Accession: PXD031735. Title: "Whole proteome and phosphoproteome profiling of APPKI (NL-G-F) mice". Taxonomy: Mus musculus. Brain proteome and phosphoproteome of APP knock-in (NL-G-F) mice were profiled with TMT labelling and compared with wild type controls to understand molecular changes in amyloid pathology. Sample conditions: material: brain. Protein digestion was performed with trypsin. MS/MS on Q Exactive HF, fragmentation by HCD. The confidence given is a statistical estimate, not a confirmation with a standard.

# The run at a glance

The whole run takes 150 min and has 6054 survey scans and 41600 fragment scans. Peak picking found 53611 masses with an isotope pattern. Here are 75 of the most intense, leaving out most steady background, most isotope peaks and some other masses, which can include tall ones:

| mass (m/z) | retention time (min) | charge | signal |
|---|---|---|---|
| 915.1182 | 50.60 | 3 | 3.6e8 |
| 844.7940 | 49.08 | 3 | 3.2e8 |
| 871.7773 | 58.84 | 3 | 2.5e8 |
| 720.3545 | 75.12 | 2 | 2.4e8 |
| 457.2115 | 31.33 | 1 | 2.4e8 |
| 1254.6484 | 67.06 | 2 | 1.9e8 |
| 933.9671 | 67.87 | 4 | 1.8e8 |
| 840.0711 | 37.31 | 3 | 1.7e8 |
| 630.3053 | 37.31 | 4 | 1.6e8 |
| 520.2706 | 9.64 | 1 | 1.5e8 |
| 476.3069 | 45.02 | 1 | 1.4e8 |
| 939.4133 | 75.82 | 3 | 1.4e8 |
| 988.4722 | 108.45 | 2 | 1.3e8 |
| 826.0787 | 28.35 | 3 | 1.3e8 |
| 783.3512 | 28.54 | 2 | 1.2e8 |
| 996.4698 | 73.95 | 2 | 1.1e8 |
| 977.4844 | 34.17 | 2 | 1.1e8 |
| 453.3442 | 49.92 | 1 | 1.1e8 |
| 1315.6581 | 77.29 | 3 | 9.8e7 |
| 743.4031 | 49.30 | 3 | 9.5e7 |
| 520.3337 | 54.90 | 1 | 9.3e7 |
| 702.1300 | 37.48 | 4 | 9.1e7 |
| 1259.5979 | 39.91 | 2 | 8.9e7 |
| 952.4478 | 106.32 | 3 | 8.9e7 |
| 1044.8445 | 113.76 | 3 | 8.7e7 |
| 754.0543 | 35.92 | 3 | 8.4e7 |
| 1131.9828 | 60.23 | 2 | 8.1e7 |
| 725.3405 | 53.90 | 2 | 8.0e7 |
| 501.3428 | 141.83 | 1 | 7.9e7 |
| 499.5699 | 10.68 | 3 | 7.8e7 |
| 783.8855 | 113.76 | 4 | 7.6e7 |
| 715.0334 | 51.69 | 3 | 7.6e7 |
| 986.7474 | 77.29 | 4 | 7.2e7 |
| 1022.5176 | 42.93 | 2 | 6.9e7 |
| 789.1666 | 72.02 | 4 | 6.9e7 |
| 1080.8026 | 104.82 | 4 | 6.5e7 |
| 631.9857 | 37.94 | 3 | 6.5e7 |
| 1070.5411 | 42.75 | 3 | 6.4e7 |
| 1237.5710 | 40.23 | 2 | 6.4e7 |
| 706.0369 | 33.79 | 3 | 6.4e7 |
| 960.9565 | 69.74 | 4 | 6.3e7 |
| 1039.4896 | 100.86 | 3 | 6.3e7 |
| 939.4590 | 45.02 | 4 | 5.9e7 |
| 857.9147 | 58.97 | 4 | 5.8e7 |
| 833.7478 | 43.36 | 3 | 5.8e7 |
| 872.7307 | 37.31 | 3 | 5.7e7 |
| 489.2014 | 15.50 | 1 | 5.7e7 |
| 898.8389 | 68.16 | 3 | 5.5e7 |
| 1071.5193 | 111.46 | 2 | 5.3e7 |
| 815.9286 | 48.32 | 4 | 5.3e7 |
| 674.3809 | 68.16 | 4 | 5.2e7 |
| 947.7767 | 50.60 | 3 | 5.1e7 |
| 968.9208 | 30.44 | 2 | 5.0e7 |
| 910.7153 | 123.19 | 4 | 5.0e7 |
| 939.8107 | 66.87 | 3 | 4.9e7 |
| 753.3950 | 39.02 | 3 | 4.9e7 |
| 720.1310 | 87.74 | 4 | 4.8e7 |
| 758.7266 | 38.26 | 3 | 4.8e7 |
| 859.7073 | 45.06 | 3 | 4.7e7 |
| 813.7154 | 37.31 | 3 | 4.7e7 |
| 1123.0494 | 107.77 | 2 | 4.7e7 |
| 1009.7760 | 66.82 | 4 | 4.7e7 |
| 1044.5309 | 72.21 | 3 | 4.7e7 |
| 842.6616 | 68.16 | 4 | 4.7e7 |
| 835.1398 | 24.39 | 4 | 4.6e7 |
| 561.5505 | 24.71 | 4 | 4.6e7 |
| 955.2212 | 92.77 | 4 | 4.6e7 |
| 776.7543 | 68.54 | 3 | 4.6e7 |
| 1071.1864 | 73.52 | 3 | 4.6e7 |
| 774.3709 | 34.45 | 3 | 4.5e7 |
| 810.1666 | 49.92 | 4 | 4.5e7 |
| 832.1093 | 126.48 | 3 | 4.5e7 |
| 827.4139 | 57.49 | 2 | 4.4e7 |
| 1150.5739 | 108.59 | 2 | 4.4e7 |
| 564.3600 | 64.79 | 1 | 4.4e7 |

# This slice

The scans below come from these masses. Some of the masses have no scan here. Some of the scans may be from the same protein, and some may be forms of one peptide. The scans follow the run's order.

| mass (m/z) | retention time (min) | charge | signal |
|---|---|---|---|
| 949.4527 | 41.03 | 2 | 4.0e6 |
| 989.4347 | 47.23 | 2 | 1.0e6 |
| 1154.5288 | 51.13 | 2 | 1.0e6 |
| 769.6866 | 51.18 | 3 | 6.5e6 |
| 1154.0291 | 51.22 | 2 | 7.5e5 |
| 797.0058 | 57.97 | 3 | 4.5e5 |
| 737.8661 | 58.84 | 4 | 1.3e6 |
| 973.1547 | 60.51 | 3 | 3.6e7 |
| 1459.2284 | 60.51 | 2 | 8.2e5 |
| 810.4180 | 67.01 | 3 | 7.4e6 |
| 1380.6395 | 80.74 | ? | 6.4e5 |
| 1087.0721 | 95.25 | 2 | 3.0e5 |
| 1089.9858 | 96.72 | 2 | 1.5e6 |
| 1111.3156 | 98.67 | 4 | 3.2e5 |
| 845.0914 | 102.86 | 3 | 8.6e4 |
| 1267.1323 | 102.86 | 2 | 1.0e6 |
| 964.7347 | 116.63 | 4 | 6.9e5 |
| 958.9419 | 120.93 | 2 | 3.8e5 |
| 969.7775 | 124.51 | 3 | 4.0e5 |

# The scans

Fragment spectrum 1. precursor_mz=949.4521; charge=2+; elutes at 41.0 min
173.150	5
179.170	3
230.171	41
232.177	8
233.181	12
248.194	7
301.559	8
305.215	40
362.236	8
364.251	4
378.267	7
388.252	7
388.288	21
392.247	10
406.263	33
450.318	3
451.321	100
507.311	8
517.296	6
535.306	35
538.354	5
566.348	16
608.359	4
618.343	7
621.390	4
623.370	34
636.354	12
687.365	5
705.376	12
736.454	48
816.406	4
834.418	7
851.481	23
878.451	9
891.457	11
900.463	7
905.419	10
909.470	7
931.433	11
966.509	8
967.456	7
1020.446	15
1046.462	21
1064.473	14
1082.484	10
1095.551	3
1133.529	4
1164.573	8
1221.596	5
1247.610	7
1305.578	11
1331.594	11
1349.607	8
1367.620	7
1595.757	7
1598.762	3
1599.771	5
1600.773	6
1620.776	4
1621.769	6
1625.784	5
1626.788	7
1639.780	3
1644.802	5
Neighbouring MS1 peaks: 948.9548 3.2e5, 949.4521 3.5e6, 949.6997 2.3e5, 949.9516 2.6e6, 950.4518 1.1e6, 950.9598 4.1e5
Proposed peptide: [TMTpro]-TETS[Phospho]EDDLGDK[TMTpro]
Probability correct: 98%
Runners-up: none
Source protein: Receptor expression-enhancing protein 2 (Reep2, Q8VCD6)
Marked peaks:
173.150	5	?
179.170	3	?
230.171	41	?
232.177	8	?
233.181	12	?
248.194	7	?
301.559	8	?
305.215	40	intact tag
362.236	8	?
364.251	4	?
378.267	7	a1+
388.252	7	?
388.288	21	?
392.247	10	?
406.263	33	b1+
450.318	3	?
451.321	100	y1+
507.311	8	a2+
517.296	6	b2-H2O+
535.306	35	b2+
538.354	5	?
566.348	16	y2+
608.359	4	a3+
618.343	7	b3-H2O+
621.390	4	?
623.370	34	y3+
636.354	12	b3+
687.365	5	?
705.376	12	b4-H3PO4+
736.454	48	y4+
816.406	4	?
834.418	7	b5-H3PO4+
851.481	23	y5+
878.451	9	?
891.457	11	?
900.463	7	parent-H3PO4++
905.419	10	?
909.470	7	?
931.433	11	?
966.509	8	y6+
967.456	7	?
1020.446	15	?
1046.462	21	?
1064.473	14	b7-H3PO4+
1082.484	10	?
1095.551	3	y7+
1133.529	4	?
1164.573	8	y8-H3PO4+
1221.596	5	?
1247.610	7	?
1305.578	11	?
1331.594	11	?
1349.607	8	b10-H3PO4+
1367.620	7	?
1595.757	7	?
1598.762	3	?
1599.771	5	?
1600.773	6	?
1620.776	4	?
1621.769	6	?
1625.784	5	?
1626.788	7	?
1639.780	3	?
1644.802	5	?

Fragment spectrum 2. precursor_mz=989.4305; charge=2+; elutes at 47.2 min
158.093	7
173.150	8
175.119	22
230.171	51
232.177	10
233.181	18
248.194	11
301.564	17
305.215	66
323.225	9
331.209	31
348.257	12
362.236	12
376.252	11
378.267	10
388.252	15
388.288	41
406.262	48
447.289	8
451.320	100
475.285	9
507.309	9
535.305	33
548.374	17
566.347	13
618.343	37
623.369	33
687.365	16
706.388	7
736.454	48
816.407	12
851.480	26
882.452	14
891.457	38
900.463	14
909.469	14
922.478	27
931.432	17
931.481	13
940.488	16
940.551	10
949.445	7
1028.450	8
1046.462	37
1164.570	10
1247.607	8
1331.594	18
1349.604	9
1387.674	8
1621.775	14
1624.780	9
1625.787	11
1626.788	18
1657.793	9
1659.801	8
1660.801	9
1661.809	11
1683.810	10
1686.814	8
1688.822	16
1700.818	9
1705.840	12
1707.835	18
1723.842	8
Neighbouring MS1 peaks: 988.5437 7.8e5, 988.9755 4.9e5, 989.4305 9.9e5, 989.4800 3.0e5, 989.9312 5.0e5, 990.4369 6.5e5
Compared with scan 1, this peptide measures about 79.96 Da heavier. Shared peaks include that scan's b1+, b2+, y1+, y2+, y3+, y4+ and y5+.
Proposed peptide: [TMTpro]-TET[Phospho]S[Phospho]EDDLGDK[TMTpro]
Probability correct: 99%
Runners-up: none
Source protein: Receptor expression-enhancing protein 2 (Reep2, Q8VCD6)
Marked peaks:
158.093	7	?
173.150	8	?
175.119	22	?
230.171	51	?
232.177	10	?
233.181	18	?
248.194	11	?
301.564	17	?
305.215	66	intact tag
323.225	9	?
331.209	31	?
348.257	12	?
362.236	12	?
376.252	11	?
378.267	10	a1+
388.252	15	?
388.288	41	?
406.262	48	b1+
447.289	8	?
451.320	100	y1+
475.285	9	?
507.309	9	a2+
535.305	33	b2+
548.374	17	?
566.347	13	y2+
618.343	37	b3-H3PO4+
623.369	33	y3+
687.365	16	?
706.388	7	?
736.454	48	y4+
816.407	12	?
851.480	26	y5+
882.452	14	?
891.457	38	?
900.463	14	?
909.469	14	?
922.478	27	?
931.432	17	?
931.481	13	?
940.488	16	?
940.551	10	?
949.445	7	?
1028.450	8	?
1046.462	37	?
1164.570	10	y8-H3PO4+
1247.607	8	?
1331.594	18	?
1349.604	9	?
1387.674	8	?
1621.775	14	?
1624.780	9	?
1625.787	11	?
1626.788	18	?
1657.793	9	?
1659.801	8	?
1660.801	9	?
1661.809	11	?
1683.810	10	?
1686.814	8	?
1688.822	16	?
1700.818	9	?
1705.840	12	?
1707.835	18	?
1723.842	8	?

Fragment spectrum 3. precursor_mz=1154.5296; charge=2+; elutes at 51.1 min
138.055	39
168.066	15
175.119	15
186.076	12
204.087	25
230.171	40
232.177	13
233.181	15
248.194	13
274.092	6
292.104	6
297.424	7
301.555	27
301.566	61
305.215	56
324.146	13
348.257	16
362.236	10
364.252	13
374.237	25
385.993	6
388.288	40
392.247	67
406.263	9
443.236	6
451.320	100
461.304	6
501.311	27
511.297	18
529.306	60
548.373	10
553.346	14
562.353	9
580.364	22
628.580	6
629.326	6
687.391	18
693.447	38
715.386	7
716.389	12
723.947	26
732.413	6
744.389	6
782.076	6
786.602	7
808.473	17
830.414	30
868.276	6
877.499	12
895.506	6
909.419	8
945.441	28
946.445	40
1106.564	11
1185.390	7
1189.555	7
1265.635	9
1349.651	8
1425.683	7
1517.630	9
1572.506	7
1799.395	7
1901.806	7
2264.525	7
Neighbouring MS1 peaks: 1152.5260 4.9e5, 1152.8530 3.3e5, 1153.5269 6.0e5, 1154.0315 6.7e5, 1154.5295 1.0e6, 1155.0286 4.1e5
Proposed peptide: [TMTpro]-SHWDDGTNDS[Phospho]DLEK[TMTpro] via the M+1 peak
Probability correct: 85%
Runners-up: [TMTpro]-SHWDDGT[Phospho]NDSDLEK[TMTpro] via the M+1 peak, 15%
The doubt is over which residue is modified.
Source protein: Microtubule-associated protein 1A (Map1a, Q9QYR6)
Marked peaks for the leading candidate:
138.055	39	?
168.066	15	?
175.119	15	?
186.076	12	?
204.087	25	?
230.171	40	?
232.177	13	?
233.181	15	?
248.194	13	?
274.092	6	?
292.104	6	?
297.424	7	?
301.555	27	?
301.566	61	?
305.215	56	intact tag
324.146	13	internal HW
348.257	16	?
362.236	10	?
364.252	13	a1+
374.237	25	?
385.993	6	?
388.288	40	?
392.247	67	b1+
406.263	9	?
443.236	6	?
451.320	100	y1+
461.304	6	?
501.311	27	a2+
511.297	18	b2-H2O+
529.306	60	b2+
548.373	10	?
553.346	14	?
562.353	9	y2-H2O+
580.364	22	y2+
628.580	6	?
629.326	6	?
687.391	18	a3+
693.447	38	y3+
715.386	7	b3+
716.389	12	b3+ isotope
723.947	26	?
732.413	6	?
744.389	6	?
782.076	6	?
786.602	7	?
808.473	17	y4+
830.414	30	b4+
868.276	6	?
877.499	12	y5-H3PO4+
895.506	6	?
909.419	8	y13-H3PO4++
945.441	28	b5+
946.445	40	b5+ isotope
1106.564	11	y7-H3PO4+
1185.390	7	?
1189.555	7	?
1265.635	9	?
1349.651	8	?
1425.683	7	?
1517.630	9	?
1572.506	7	?
1799.395	7	?
1901.806	7	?
2264.525	7	?

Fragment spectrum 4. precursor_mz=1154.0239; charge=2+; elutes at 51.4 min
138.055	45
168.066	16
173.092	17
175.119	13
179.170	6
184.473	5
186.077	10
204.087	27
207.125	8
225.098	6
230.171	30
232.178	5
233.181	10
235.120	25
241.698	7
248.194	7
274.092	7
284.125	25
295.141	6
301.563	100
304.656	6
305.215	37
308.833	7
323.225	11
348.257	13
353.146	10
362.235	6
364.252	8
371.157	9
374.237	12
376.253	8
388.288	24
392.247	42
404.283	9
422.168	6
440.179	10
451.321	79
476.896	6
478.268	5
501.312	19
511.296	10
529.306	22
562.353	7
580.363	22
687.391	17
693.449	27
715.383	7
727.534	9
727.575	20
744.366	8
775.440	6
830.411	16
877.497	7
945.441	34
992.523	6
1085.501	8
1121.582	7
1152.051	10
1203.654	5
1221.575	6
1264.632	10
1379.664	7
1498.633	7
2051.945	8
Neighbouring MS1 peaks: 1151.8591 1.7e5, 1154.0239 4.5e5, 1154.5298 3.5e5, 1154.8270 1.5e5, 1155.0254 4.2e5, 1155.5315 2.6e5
Proposed peptide: [TMTpro]-SHWDDGTNDS[Phospho]DLEK[TMTpro]
Probability correct: 95%
Runners-up: none
Source protein: Microtubule-associated protein 1A (Map1a, Q9QYR6)
Marked peaks:
138.055	45	?
168.066	16	?
173.092	17	?
175.119	13	?
179.170	6	?
184.473	5	?
186.077	10	?
204.087	27	?
207.125	8	?
225.098	6	?
230.171	30	?
232.178	5	?
233.181	10	?
235.120	25	?
241.698	7	?
248.194	7	?
274.092	7	?
284.125	25	?
295.141	6	?
301.563	100	?
304.656	6	?
305.215	37	intact tag
308.833	7	?
323.225	11	?
348.257	13	?
353.146	10	?
362.235	6	?
364.252	8	a1+
371.157	9	?
374.237	12	?
376.253	8	?
388.288	24	?
392.247	42	b1+
404.283	9	?
422.168	6	?
440.179	10	?
451.321	79	y1+
476.896	6	?
478.268	5	?
501.312	19	a2+
511.296	10	b2-H2O+
529.306	22	b2+
562.353	7	y2-H2O+
580.363	22	y2+
687.391	17	a3+
693.449	27	y3+
715.383	7	b3+
727.534	9	?
727.575	20	?
744.366	8	?
775.440	6	?
830.411	16	b4+
877.497	7	y5-H3PO4+
945.441	34	b5+
992.523	6	y6-H3PO4+
1085.501	8	b7-H2O+
1121.582	7	?
1152.051	10	?
1203.654	5	?
1221.575	6	?
1264.632	10	y9-H3PO4+
1379.664	7	y10-H3PO4+
1498.633	7	?
2051.945	8	?

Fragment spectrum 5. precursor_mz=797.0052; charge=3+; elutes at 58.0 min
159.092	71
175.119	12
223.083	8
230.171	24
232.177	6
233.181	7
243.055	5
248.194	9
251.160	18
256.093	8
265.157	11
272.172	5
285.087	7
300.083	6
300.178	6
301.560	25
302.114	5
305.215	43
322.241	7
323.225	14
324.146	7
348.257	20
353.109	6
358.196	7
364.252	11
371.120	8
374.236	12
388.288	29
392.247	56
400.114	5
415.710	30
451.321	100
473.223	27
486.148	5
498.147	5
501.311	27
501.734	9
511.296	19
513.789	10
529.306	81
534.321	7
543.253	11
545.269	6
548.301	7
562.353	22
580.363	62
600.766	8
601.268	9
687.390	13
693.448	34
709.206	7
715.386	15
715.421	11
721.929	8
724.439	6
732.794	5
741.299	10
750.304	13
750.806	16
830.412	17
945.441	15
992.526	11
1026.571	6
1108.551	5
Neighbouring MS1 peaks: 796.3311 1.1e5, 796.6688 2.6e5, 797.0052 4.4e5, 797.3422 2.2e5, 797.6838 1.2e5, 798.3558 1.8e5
Proposed peptide: [TMTpro]-SHWDDGT[Phospho]N[Deamidated]DS[Phospho]DLEK[TMTpro] via the M+1 peak
Probability correct: 90%
Runners-up: none
Source protein: Microtubule-associated protein 1A (Map1a, Q9QYR6)
Marked peaks:
159.092	71	immonium W
175.119	12	?
223.083	8	?
230.171	24	?
232.177	6	?
233.181	7	?
243.055	5	?
248.194	9	?
251.160	18	?
256.093	8	?
265.157	11	b2++
272.172	5	?
285.087	7	?
300.083	6	?
300.178	6	?
301.560	25	?
302.114	5	internal WD
305.215	43	intact tag
322.241	7	?
323.225	14	?
324.146	7	internal HW
348.257	20	?
353.109	6	?
358.196	7	b3++
364.252	11	a1+
371.120	8	?
374.236	12	?
388.288	29	?
392.247	56	b1+
400.114	5	?
415.710	30	b4++
451.321	100	y1+
473.223	27	b5++
486.148	5	?
498.147	5	?
501.311	27	a2+
501.734	9	b6++
511.296	19	b2-H2O+
513.789	10	?
529.306	81	b2+
534.321	7	?
543.253	11	b7-H3PO4++
545.269	6	?
548.301	7	?
562.353	22	y2-H2O+
580.363	62	y2+
600.766	8	b8-H3PO4++
601.268	9	b8-H3PO4++ isotope
687.390	13	a3+
693.448	34	y3+
709.206	7	?
715.386	15	b3+
715.421	11	?
721.929	8	?
724.439	6	?
732.794	5	?
741.299	10	?
750.304	13	?
750.806	16	?
830.412	17	b4+
945.441	15	b5+
992.526	11	y6-H3PO4+
1026.571	6	?
1108.551	5	?

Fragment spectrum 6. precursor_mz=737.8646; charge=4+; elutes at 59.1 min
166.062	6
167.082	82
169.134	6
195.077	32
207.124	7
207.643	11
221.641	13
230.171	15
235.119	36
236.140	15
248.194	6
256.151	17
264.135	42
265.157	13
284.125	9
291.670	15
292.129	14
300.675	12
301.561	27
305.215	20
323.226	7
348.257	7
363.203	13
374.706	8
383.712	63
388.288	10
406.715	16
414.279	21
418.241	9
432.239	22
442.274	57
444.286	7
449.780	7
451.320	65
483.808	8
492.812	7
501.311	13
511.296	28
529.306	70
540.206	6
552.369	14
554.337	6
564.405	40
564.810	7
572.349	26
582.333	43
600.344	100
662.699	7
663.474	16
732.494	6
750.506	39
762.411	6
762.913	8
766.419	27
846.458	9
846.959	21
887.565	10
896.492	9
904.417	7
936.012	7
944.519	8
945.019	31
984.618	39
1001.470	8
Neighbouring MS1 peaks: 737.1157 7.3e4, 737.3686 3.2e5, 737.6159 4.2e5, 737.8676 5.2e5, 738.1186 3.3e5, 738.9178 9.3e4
Proposed peptide: no confident match

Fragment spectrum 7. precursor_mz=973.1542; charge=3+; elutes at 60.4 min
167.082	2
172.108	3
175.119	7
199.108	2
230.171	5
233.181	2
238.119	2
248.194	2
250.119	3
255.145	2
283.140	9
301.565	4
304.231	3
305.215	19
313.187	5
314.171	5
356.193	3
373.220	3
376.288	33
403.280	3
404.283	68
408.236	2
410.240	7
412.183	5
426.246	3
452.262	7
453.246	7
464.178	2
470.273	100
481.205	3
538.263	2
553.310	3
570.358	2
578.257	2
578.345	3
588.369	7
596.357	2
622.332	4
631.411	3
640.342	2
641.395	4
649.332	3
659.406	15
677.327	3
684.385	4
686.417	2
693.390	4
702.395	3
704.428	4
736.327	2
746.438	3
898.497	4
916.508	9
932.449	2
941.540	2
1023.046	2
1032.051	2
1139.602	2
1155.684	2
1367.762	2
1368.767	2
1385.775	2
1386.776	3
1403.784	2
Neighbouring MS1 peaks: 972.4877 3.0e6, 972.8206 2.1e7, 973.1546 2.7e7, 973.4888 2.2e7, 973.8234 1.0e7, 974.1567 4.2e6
Proposed peptide: [TMTpro]-VPSAPGQES[Phospho]PVPDTK[TMTpro]ST[Phospho]PPTR via the M+1 peak
Probability correct: 90%
Runners-up: [TMTpro]-VPSAPGQES[Phospho]PVPDTK[TMTpro]S[Phospho]TPPTR via the M+1 peak, 5%
The doubt is over which residue is modified.
Source protein: Microtubule-associated protein 1A (Map1a, Q9QYR6)
Marked peaks for the leading candidate:
167.082	2	?
172.108	3	?
175.119	7	y1+
199.108	2	internal PT
230.171	5	?
233.181	2	?
238.119	2	?
248.194	2	?
250.119	3	?
255.145	2	?
283.140	9	internal PGQ
301.565	4	?
304.231	3	?
305.215	19	intact tag
313.187	5	?
314.171	5	?
356.193	3	y3-NH3+
373.220	3	y3+
376.288	33	a1+
403.280	3	?
404.283	68	b1+
408.236	2	?
410.240	7	?
412.183	5	internal PGQE
426.246	3	?
452.262	7	y4-H2O+
453.246	7	y4-NH3+
464.178	2	?
470.273	100	y4+
481.205	3	?
538.263	2	internal PSAPGQ
553.310	3	y5-H3PO4+
570.358	2	b3-H2O+
578.257	2	?
578.345	3	?
588.369	7	b3+
596.357	2	?
622.332	4	?
631.411	3	a4+
640.342	2	y6-H3PO4+
641.395	4	b4-H2O+
649.332	3	?
659.406	15	b4+
677.327	3	?
684.385	4	?
686.417	2	?
693.390	4	y10-H3PO4++
702.395	3	?
704.428	4	?
736.327	2	?
746.438	3	internal PDTK[TMTpro]
898.497	4	?
916.508	9	?
932.449	2	?
941.540	2	b7+
1023.046	2	?
1032.051	2	?
1139.602	2	b9-H3PO4+
1155.684	2	?
1367.762	2	?
1368.767	2	?
1385.775	2	y10-H3PO4+
1386.776	3	y10-H3PO4+ isotope
1403.784	2	?

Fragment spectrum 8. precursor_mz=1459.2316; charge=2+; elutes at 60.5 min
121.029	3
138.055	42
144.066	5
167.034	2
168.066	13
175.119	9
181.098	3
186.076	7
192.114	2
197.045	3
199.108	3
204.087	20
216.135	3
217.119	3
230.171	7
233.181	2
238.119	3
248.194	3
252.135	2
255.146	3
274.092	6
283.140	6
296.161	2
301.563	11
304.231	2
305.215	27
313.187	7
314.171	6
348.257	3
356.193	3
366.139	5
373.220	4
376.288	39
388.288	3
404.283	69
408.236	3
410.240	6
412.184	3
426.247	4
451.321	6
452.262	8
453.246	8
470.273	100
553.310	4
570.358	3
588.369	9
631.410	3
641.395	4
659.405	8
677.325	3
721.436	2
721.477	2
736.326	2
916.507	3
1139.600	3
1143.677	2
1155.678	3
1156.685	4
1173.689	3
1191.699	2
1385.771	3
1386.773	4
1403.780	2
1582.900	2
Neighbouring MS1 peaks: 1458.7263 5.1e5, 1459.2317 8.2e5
Proposed peptide: [TMTpro]-VPSAPGQES[Phospho]PVPDTK[TMTpro]ST[Phospho]PPTR via the M+1 peak
Probability correct: 90%
Runners-up: none
Source protein: Microtubule-associated protein 1A (Map1a, Q9QYR6)
Marked peaks:
121.029	3	?
138.055	42	?
144.066	5	?
167.034	2	?
168.066	13	?
175.119	9	y1+
181.098	3	internal PT-H2O
186.076	7	?
192.114	2	?
197.045	3	?
199.108	3	internal PT
204.087	20	?
216.135	3	?
217.119	3	?
230.171	7	?
233.181	2	?
238.119	3	?
248.194	3	?
252.135	2	?
255.146	3	?
274.092	6	?
283.140	6	internal PGQ
296.161	2	internal PPT
301.563	11	?
304.231	2	?
305.215	27	intact tag
313.187	7	?
314.171	6	?
348.257	3	?
356.193	3	y3-NH3+
366.139	5	?
373.220	4	y3+
376.288	39	a1+
388.288	3	?
404.283	69	b1+
408.236	3	?
410.240	6	?
412.184	3	internal PGQE
426.247	4	?
451.321	6	?
452.262	8	y4-H2O+
453.246	8	y4-NH3+
470.273	100	y4+
553.310	4	y5-H3PO4+
570.358	3	b3-H2O+
588.369	9	b3+
631.410	3	a4+
641.395	4	b4-H2O+
659.405	8	b4+
677.325	3	?
721.436	2	?
721.477	2	?
736.326	2	?
916.507	3	?
1139.600	3	b9-H3PO4+
1143.677	2	?
1155.678	3	?
1156.685	4	?
1173.689	3	y8-H3PO4+
1191.699	2	?
1385.771	3	y10-H3PO4+
1386.773	4	y10-H3PO4+ isotope
1403.780	2	?
1582.900	2	?

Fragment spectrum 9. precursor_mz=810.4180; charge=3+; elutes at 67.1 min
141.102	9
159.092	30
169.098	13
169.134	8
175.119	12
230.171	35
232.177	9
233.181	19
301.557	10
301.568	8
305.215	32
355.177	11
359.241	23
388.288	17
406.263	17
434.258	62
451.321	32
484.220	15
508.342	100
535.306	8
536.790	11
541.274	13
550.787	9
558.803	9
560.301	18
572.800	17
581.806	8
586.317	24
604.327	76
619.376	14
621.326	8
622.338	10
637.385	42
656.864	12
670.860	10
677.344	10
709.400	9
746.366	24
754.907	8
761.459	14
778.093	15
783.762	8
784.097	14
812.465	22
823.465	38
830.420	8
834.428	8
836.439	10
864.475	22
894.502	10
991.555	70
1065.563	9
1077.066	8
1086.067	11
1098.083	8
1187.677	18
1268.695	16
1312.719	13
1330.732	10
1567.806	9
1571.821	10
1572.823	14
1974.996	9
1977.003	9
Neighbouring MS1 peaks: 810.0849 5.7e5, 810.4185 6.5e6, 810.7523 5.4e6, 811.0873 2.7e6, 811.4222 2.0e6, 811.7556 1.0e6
Proposed peptide: [TMTpro]-ETS[Phospho]PTRGEPVPAWEGK[TMTpro]
Probability correct: 90%
Runners-up: [TMTpro]-ETSPT[Phospho]RGEPVPAWEGK[TMTpro], 10%
The doubt is over which residue is modified.
Source protein: Microtubule-associated protein 1A (Map1a, Q9QYR6)
Marked peaks for the leading candidate:
141.102	9	internal PA-CO
159.092	30	immonium W
169.098	13	internal PA
169.134	8	?
175.119	12	?
230.171	35	?
232.177	9	?
233.181	19	?
301.557	10	?
301.568	8	?
305.215	32	intact tag
355.177	11	internal PAW
359.241	23	?
388.288	17	?
406.263	17	a1+
434.258	62	b1+
451.321	32	y1+
484.220	15	internal PAWE
508.342	100	y2+
535.306	8	b2+
536.790	11	?
541.274	13	internal PTRGE
550.787	9	?
558.803	9	?
560.301	18	?
572.800	17	b8-H3PO4++
581.806	8	?
586.317	24	?
604.327	76	b3-H3PO4+
619.376	14	y3-H2O+
621.326	8	b9-H3PO4++
622.338	10	?
637.385	42	y3+
656.864	12	?
670.860	10	b10-H3PO4++
677.344	10	?
709.400	9	?
746.366	24	?
754.907	8	b12-H3PO4++
761.459	14	?
778.093	15	?
783.762	8	?
784.097	14	?
812.465	22	?
823.465	38	y4+
830.420	8	?
834.428	8	?
836.439	10	?
864.475	22	y13++
894.502	10	y5+
991.555	70	y6+
1065.563	9	?
1077.066	8	?
1086.067	11	?
1098.083	8	?
1187.677	18	y8+
1268.695	16	?
1312.719	13	?
1330.732	10	?
1567.806	9	?
1571.821	10	?
1572.823	14	?
1974.996	9	?
1977.003	9	?

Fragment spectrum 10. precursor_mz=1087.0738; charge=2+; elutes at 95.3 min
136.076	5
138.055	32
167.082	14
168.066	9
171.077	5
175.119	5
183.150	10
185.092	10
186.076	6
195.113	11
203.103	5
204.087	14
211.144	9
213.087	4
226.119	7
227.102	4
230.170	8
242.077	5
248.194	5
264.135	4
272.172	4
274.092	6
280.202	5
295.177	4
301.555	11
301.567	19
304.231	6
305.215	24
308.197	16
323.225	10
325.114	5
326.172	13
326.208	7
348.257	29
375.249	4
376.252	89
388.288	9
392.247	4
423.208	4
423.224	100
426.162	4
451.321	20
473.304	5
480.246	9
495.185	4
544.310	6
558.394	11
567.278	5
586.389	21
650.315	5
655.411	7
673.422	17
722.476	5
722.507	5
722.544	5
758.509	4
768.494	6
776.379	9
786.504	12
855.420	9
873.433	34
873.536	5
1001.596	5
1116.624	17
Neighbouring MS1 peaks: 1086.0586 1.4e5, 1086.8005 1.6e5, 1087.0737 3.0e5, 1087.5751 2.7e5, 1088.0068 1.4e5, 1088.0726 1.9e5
Proposed peptide: [TMTpro]-APISLSQDPSPPLNGSTTS
Probability correct: 99%
Runners-up: none
Source protein: Microtubule-associated protein 1A (Map1a, Q9QYR6)
Marked peaks:
136.076	5	?
138.055	32	?
167.082	14	?
168.066	9	?
171.077	5	?
175.119	5	?
183.150	10	?
185.092	10	?
186.076	6	?
195.113	11	?
203.103	5	?
204.087	14	?
211.144	9	?
213.087	4	?
226.119	7	?
227.102	4	?
230.170	8	?
242.077	5	?
248.194	5	?
264.135	4	?
272.172	4	?
274.092	6	?
280.202	5	?
295.177	4	?
301.555	11	?
301.567	19	?
304.231	6	?
305.215	24	intact tag
308.197	16	internal PPL
323.225	10	?
325.114	5	?
326.172	13	?
326.208	7	?
348.257	29	a1+
375.249	4	?
376.252	89	b1+
388.288	9	?
392.247	4	?
423.208	4	?
423.224	100	?
426.162	4	?
451.321	20	?
473.304	5	b2+
480.246	9	?
495.185	4	?
544.310	6	?
558.394	11	a3+
567.278	5	?
586.389	21	b3+
650.315	5	?
655.411	7	b4-H2O+
673.422	17	b4+
722.476	5	?
722.507	5	?
722.544	5	?
758.509	4	a5+
768.494	6	b5-H2O+
776.379	9	y8+
786.504	12	b5+
855.420	9	y9-H2O+
873.433	34	y9+
873.536	5	b6+
1001.596	5	b7+
1116.624	17	b8+

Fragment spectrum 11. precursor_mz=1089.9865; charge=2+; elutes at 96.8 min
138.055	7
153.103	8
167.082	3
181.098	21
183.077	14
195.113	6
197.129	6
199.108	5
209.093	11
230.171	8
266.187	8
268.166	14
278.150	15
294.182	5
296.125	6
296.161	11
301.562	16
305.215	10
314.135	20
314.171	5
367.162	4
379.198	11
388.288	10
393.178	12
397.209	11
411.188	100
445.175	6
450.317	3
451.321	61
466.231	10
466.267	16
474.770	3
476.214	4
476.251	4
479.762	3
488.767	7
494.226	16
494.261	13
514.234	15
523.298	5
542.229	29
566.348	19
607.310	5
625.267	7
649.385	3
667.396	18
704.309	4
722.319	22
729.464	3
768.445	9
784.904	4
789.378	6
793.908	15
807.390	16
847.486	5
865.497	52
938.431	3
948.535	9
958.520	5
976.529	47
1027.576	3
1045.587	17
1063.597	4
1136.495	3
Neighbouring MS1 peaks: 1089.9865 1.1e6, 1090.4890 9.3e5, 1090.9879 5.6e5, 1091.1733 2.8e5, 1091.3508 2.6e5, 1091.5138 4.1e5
Proposed peptide: [Acetyl]-SALT[Phospho]PPTDMPT[Phospho]PTTDK[TMTpro]
Probability correct: 85%
Runners-up: [Acetyl]-S[Phospho]ALTPPTDMPT[Phospho]PTTDK[TMTpro], 10%
The doubt is over which residue is modified.
Source protein: Protein RUFY3 (Rufy3, Q9D394)
Marked peaks for the leading candidate:
138.055	7	?
153.103	8	?
167.082	3	?
181.098	21	?
183.077	14	b2-H2O+
195.113	6	?
197.129	6	?
199.108	5	?
209.093	11	?
230.171	8	?
266.187	8	?
268.166	14	?
278.150	15	?
294.182	5	?
296.125	6	internal PTD-H2O
296.161	11	b3-H2O+
301.562	16	?
305.215	10	intact tag
314.135	20	internal PTD
314.171	5	b3+
367.162	4	?
379.198	11	?
388.288	10	?
393.178	12	?
397.209	11	b4-H3PO4+
411.188	100	internal PPTD
445.175	6	internal PTDM
450.317	3	?
451.321	61	y1+
466.231	10	?
466.267	16	?
474.770	3	?
476.214	4	?
476.251	4	?
479.762	3	?
488.767	7	?
494.226	16	?
494.261	13	b5-H3PO4+
514.234	15	?
523.298	5	?
542.229	29	internal PPTDM
566.348	19	y2+
607.310	5	?
625.267	7	?
649.385	3	y3-H2O+
667.396	18	y3+
704.309	4	?
722.319	22	?
729.464	3	?
768.445	9	y4+
784.904	4	?
789.378	6	?
793.908	15	y12-H3PO4++
807.390	16	b8-H3PO4+
847.486	5	y5-H2O+
865.497	52	y5+
938.431	3	b9-H3PO4+
948.535	9	y6-H3PO4+
958.520	5	?
976.529	47	?
1027.576	3	?
1045.587	17	y7-H3PO4+
1063.597	4	?
1136.495	3	?

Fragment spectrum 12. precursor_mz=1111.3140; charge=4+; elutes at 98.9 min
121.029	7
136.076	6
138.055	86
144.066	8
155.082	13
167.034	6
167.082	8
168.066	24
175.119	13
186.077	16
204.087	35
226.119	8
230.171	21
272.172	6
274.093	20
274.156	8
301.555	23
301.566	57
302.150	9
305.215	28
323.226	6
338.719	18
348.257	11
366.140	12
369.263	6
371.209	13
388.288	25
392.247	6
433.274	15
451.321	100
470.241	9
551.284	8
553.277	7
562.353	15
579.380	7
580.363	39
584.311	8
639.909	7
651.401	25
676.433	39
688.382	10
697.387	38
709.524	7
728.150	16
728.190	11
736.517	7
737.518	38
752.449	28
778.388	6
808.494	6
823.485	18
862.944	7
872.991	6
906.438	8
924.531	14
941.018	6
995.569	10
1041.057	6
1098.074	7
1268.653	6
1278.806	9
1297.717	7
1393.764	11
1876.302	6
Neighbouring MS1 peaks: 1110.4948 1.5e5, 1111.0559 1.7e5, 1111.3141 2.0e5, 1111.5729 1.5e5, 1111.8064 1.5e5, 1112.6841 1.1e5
Proposed peptide: [TMTpro]-K[TMTpro]PSPFLS[Phospho]HSGDHEANGPGETSLNPPGFATATAEK[TMTpro] via the M+1 peak
Probability correct: 55%
Runners-up: [TMTpro]-K[TMTpro]PSPFLSHS[Phospho]GDHEANGPGETSLNPPGFATATAEK[TMTpro] via the M+1 peak, 30%
The doubt is over which residue is modified.
Source protein: Microtubule-associated protein 1A (Map1a, Q9QYR6)
Marked peaks for the leading candidate:
121.029	7	?
136.076	6	?
138.055	86	?
144.066	8	?
155.082	13	?
167.034	6	?
167.082	8	?
168.066	24	?
175.119	13	?
186.077	16	?
204.087	35	?
226.119	8	?
230.171	21	?
272.172	6	?
274.093	20	?
274.156	8	?
301.555	23	?
301.566	57	?
302.150	9	internal PGF
305.215	28	intact tag
323.226	6	?
338.719	18	?
348.257	11	?
366.140	12	?
369.263	6	b1++
371.209	13	?
388.288	25	?
392.247	6	?
433.274	15	?
451.321	100	y1+
470.241	9	internal PPGFA
551.284	8	?
553.277	7	?
562.353	15	y2-H2O+
579.380	7	?
580.363	39	y2+
584.311	8	?
639.909	7	b6++
651.401	25	y3+
676.433	39	?
688.382	10	y11-H2O++
697.387	38	y11++
709.524	7	a1+
728.150	16	?
728.190	11	?
736.517	7	?
737.518	38	b1+
752.449	28	y4+
778.388	6	?
808.494	6	?
823.485	18	y5+
862.944	7	?
872.991	6	?
906.438	8	?
924.531	14	y6+
941.018	6	b12-H3PO4++
995.569	10	y7+
1041.057	6	b14-H3PO4++
1098.074	7	b15-H3PO4++
1268.653	6	?
1278.806	9	b6+
1297.717	7	?
1393.764	11	y11+
1876.302	6	?

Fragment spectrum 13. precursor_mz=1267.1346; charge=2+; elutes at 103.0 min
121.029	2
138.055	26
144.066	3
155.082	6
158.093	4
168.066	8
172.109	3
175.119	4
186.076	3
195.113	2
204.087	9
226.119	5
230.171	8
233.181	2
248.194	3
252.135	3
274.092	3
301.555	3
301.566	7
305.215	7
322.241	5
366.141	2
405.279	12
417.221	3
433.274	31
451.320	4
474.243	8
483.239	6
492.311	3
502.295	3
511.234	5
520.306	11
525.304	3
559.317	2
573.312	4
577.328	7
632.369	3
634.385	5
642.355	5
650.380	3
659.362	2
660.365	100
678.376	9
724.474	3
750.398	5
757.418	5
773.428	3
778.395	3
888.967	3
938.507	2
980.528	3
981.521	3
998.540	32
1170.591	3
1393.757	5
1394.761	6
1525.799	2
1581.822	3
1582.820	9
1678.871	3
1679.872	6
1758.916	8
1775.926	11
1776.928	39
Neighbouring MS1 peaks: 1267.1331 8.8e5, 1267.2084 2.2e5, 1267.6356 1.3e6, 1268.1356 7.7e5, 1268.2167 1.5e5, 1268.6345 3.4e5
Proposed peptide: [TMTpro]-QSGT[Phospho]PPGMGAPGIPGASIVGGAGGR
Probability correct: 99%
Runners-up: none
Source protein: RAB11-binding protein RELCH (Relch, Q148V7)
Marked peaks:
121.029	2	?
138.055	26	?
144.066	3	?
155.082	6	internal PG
158.093	4	y1-NH3+
168.066	8	?
172.109	3	?
175.119	4	y1+
186.076	3	?
195.113	2	internal PP
204.087	9	?
226.119	5	internal GAP
230.171	8	?
233.181	2	?
248.194	3	?
252.135	3	internal PPG
274.092	3	?
301.555	3	?
301.566	7	?
305.215	7	intact tag
322.241	5	?
366.141	2	?
405.279	12	a1+
417.221	3	y5+
433.274	31	b1+
451.320	4	?
474.243	8	y6+
483.239	6	?
492.311	3	a2+
502.295	3	b2-H2O+
511.234	5	internal PPGMGA
520.306	11	b2+
525.304	3	internal PGASIV
559.317	2	b3-H2O+
573.312	4	y7+
577.328	7	b3+
632.369	3	?
634.385	5	?
642.355	5	?
650.380	3	?
659.362	2	?
660.365	100	b4-H3PO4+
678.376	9	?
724.474	3	?
750.398	5	?
757.418	5	b5-H3PO4+
773.428	3	y9+
778.395	3	?
888.967	3	?
938.507	2	?
980.528	3	y12-H2O+
981.521	3	y12-NH3+
998.540	32	y12+
1170.591	3	b10-H3PO4+
1393.757	5	y17+
1394.761	6	y17+ isotope
1525.799	2	?
1581.822	3	y19+
1582.820	9	?
1678.871	3	y20+
1679.872	6	?
1758.916	8	?
1775.926	11	y21+
1776.928	39	?

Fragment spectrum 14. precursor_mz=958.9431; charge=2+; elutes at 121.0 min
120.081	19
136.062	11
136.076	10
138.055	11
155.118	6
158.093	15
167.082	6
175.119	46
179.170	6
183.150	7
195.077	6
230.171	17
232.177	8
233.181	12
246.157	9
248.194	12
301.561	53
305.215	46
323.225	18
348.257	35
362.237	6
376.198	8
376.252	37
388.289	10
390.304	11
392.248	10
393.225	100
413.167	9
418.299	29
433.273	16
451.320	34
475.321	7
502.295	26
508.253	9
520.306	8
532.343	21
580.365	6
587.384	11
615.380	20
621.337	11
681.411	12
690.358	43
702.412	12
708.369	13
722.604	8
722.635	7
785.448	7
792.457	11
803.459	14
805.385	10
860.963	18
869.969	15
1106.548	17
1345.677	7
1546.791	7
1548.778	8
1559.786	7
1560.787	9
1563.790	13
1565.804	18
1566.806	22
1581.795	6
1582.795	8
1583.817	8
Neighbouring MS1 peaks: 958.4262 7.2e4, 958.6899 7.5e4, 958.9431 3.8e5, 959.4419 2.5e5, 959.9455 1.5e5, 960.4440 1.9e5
Proposed peptide: [TMTpro]-AGS[Phospho]ISTLDS[Phospho]LDFAR
Probability correct: 85%
Runners-up: [TMTpro]-AGSIS[Phospho]TLDS[Phospho]LDFAR, 5%
The doubt is over which residue is modified.
Source protein: RAB11-binding protein RELCH (Relch, Q148V7)
Marked peaks for the leading candidate:
120.081	19	immonium F
136.062	11	?
136.076	10	?
138.055	11	?
155.118	6	?
158.093	15	y1-NH3+
167.082	6	?
175.119	46	y1+
179.170	6	?
183.150	7	?
195.077	6	?
230.171	17	?
232.177	8	?
233.181	12	?
246.157	9	y2+
248.194	12	?
301.561	53	?
305.215	46	intact tag
323.225	18	?
348.257	35	a1+
362.237	6	?
376.198	8	y3-NH3+
376.252	37	b1+
388.289	10	?
390.304	11	?
392.248	10	?
393.225	100	y3+
413.167	9	?
418.299	29	?
433.273	16	b2+
451.320	34	?
475.321	7	?
502.295	26	b3-H3PO4+
508.253	9	y4+
520.306	8	?
532.343	21	?
580.365	6	?
587.384	11	?
615.380	20	b4-H3PO4+
621.337	11	y5+
681.411	12	?
690.358	43	y6-H3PO4+
702.412	12	b5-H3PO4+
708.369	13	?
722.604	8	?
722.635	7	?
785.448	7	?
792.457	11	?
803.459	14	b6-H3PO4+
805.385	10	y7-H3PO4+
860.963	18	?
869.969	15	?
1106.548	17	y10-H3PO4+
1345.677	7	?
1546.791	7	?
1548.778	8	?
1559.786	7	?
1560.787	9	?
1563.790	13	?
1565.804	18	?
1566.806	22	?
1581.795	6	?
1582.795	8	?
1583.817	8	?

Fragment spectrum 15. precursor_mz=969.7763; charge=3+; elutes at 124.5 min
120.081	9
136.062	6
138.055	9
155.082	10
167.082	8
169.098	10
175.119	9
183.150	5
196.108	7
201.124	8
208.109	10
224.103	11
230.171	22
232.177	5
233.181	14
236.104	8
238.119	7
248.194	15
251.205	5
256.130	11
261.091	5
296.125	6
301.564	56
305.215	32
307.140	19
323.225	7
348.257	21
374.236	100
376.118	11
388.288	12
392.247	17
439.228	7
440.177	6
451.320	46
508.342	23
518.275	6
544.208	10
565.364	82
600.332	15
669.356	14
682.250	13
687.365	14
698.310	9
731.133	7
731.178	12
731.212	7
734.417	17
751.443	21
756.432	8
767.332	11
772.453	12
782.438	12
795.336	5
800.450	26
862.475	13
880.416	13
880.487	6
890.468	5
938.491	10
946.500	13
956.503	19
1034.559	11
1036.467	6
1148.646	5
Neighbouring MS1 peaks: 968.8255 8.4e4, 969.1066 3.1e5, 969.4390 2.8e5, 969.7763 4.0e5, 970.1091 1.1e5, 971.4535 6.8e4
Proposed peptide: [TMTpro]-S[Phospho]PESLSS[Phospho]PAM[Oxidation]EDLAMEWGGK[TMTpro] via the M+1 peak
Probability correct: 70%
Runners-up: [TMTpro]-S[Phospho]PESLS[Phospho]SPAM[Oxidation]EDLAMEWGGK[TMTpro] via the M+1 peak, 20%
The doubt is over which residue is modified.
Source protein: Microtubule-associated protein 1A (Map1a, Q9QYR6)
Marked peaks for the leading candidate:
120.081	9	?
136.062	6	?
138.055	9	?
155.082	10	?
167.082	8	?
169.098	10	?
175.119	9	?
183.150	5	?
196.108	7	?
201.124	8	?
208.109	10	?
224.103	11	?
230.171	22	?
232.177	5	?
233.181	14	?
236.104	8	?
238.119	7	?
248.194	15	?
251.205	5	?
256.130	11	?
261.091	5	?
296.125	6	?
301.564	56	?
305.215	32	intact tag
307.140	19	?
323.225	7	?
348.257	21	?
374.236	100	?
376.118	11	?
388.288	12	?
392.247	17	?
439.228	7	?
440.177	6	?
451.320	46	y1+
508.342	23	y2+
518.275	6	?
544.208	10	?
565.364	82	y3+
600.332	15	b3-H3PO4+
669.356	14	?
682.250	13	?
687.365	14	b4-H3PO4+
698.310	9	b3+
731.133	7	?
731.178	12	?
731.212	7	?
734.417	17	y4-NH3+
751.443	21	y4+
756.432	8	?
767.332	11	b4-H2O+
772.453	12	?
782.438	12	?
795.336	5	?
800.450	26	b5-H3PO4+
862.475	13	y5-H2O+
880.416	13	b5-H2O+
880.487	6	y5+
890.468	5	?
938.491	10	?
946.500	13	?
956.503	19	?
1034.559	11	?
1036.467	6	?
1148.646	5	?

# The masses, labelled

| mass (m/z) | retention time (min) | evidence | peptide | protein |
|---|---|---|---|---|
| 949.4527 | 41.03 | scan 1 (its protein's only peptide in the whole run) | [TMTpro]-TETS[Phospho]EDDLGDK[TMTpro] | Reep2 (rests on one peptide) |
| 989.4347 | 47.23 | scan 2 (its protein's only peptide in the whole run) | [TMTpro]-TET[Phospho]S[Phospho]EDDLGDK[TMTpro] | Reep2 (rests on one peptide) |
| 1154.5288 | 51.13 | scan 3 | [TMTpro]-SHWDDGTNDS[Phospho]DLEK[TMTpro] via the M+1 peak (site uncertain) | Map1a |
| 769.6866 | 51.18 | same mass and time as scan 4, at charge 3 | [TMTpro]-SHWDDGTNDS[Phospho]DLEK[TMTpro] | Map1a |
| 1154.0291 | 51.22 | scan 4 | [TMTpro]-SHWDDGTNDS[Phospho]DLEK[TMTpro] | Map1a |
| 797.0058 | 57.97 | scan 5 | [TMTpro]-SHWDDGT[Phospho]N[Deamidated]DS[Phospho]DLEK[TMTpro] via the M+1 peak | Map1a |
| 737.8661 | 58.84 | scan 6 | not assigned | - |
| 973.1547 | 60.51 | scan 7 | [TMTpro]-VPSAPGQES[Phospho]PVPDTK[TMTpro]ST[Phospho]PPTR via the M+1 peak (site uncertain) | Map1a |
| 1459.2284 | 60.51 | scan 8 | [TMTpro]-VPSAPGQES[Phospho]PVPDTK[TMTpro]ST[Phospho]PPTR via the M+1 peak | Map1a |
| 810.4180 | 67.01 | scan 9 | [TMTpro]-ETS[Phospho]PTRGEPVPAWEGK[TMTpro] (site uncertain) | Map1a |
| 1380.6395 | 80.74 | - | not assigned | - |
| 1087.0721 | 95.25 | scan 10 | [TMTpro]-APISLSQDPSPPLNGSTTS | Map1a |
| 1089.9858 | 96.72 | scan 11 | [Acetyl]-SALT[Phospho]PPTDMPT[Phospho]PTTDK[TMTpro] (site uncertain) | Rufy3 |
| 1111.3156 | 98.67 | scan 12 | [TMTpro]-K[TMTpro]PSPFLS[Phospho]HSGDHEANGPGETSLNPPGFATATAEK[TMTpro] via the M+1 peak (site uncertain) | Map1a |
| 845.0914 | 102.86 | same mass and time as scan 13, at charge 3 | [TMTpro]-QSGT[Phospho]PPGMGAPGIPGASIVGGAGGR | Relch |
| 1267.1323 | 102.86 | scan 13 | [TMTpro]-QSGT[Phospho]PPGMGAPGIPGASIVGGAGGR | Relch |
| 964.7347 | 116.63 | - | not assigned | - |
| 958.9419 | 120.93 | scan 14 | [TMTpro]-AGS[Phospho]ISTLDS[Phospho]LDFAR (site uncertain) | Relch |
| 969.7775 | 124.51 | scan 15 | [TMTpro]-S[Phospho]PESLSS[Phospho]PAM[Oxidation]EDLAMEWGGK[TMTpro] via the M+1 peak (site uncertain) | Map1a |

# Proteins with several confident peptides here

- Scans 3, 4, 5, 7, 8, 9, 10, 12 and 15: 6 peptides of Microtubule-associated protein 1A (Map1a, Q9QYR6). These scans cover residues 1310-1329, 1632-1647, 1781-1801, 2039-2057, 2073-2086 and 2324-2357 of its 2776 residues.
- Scans 13 and 14: 2 peptides of RAB11-binding protein RELCH (Relch, Q148V7). These scans cover residues 140-164 and 178-191 of its 1216 residues.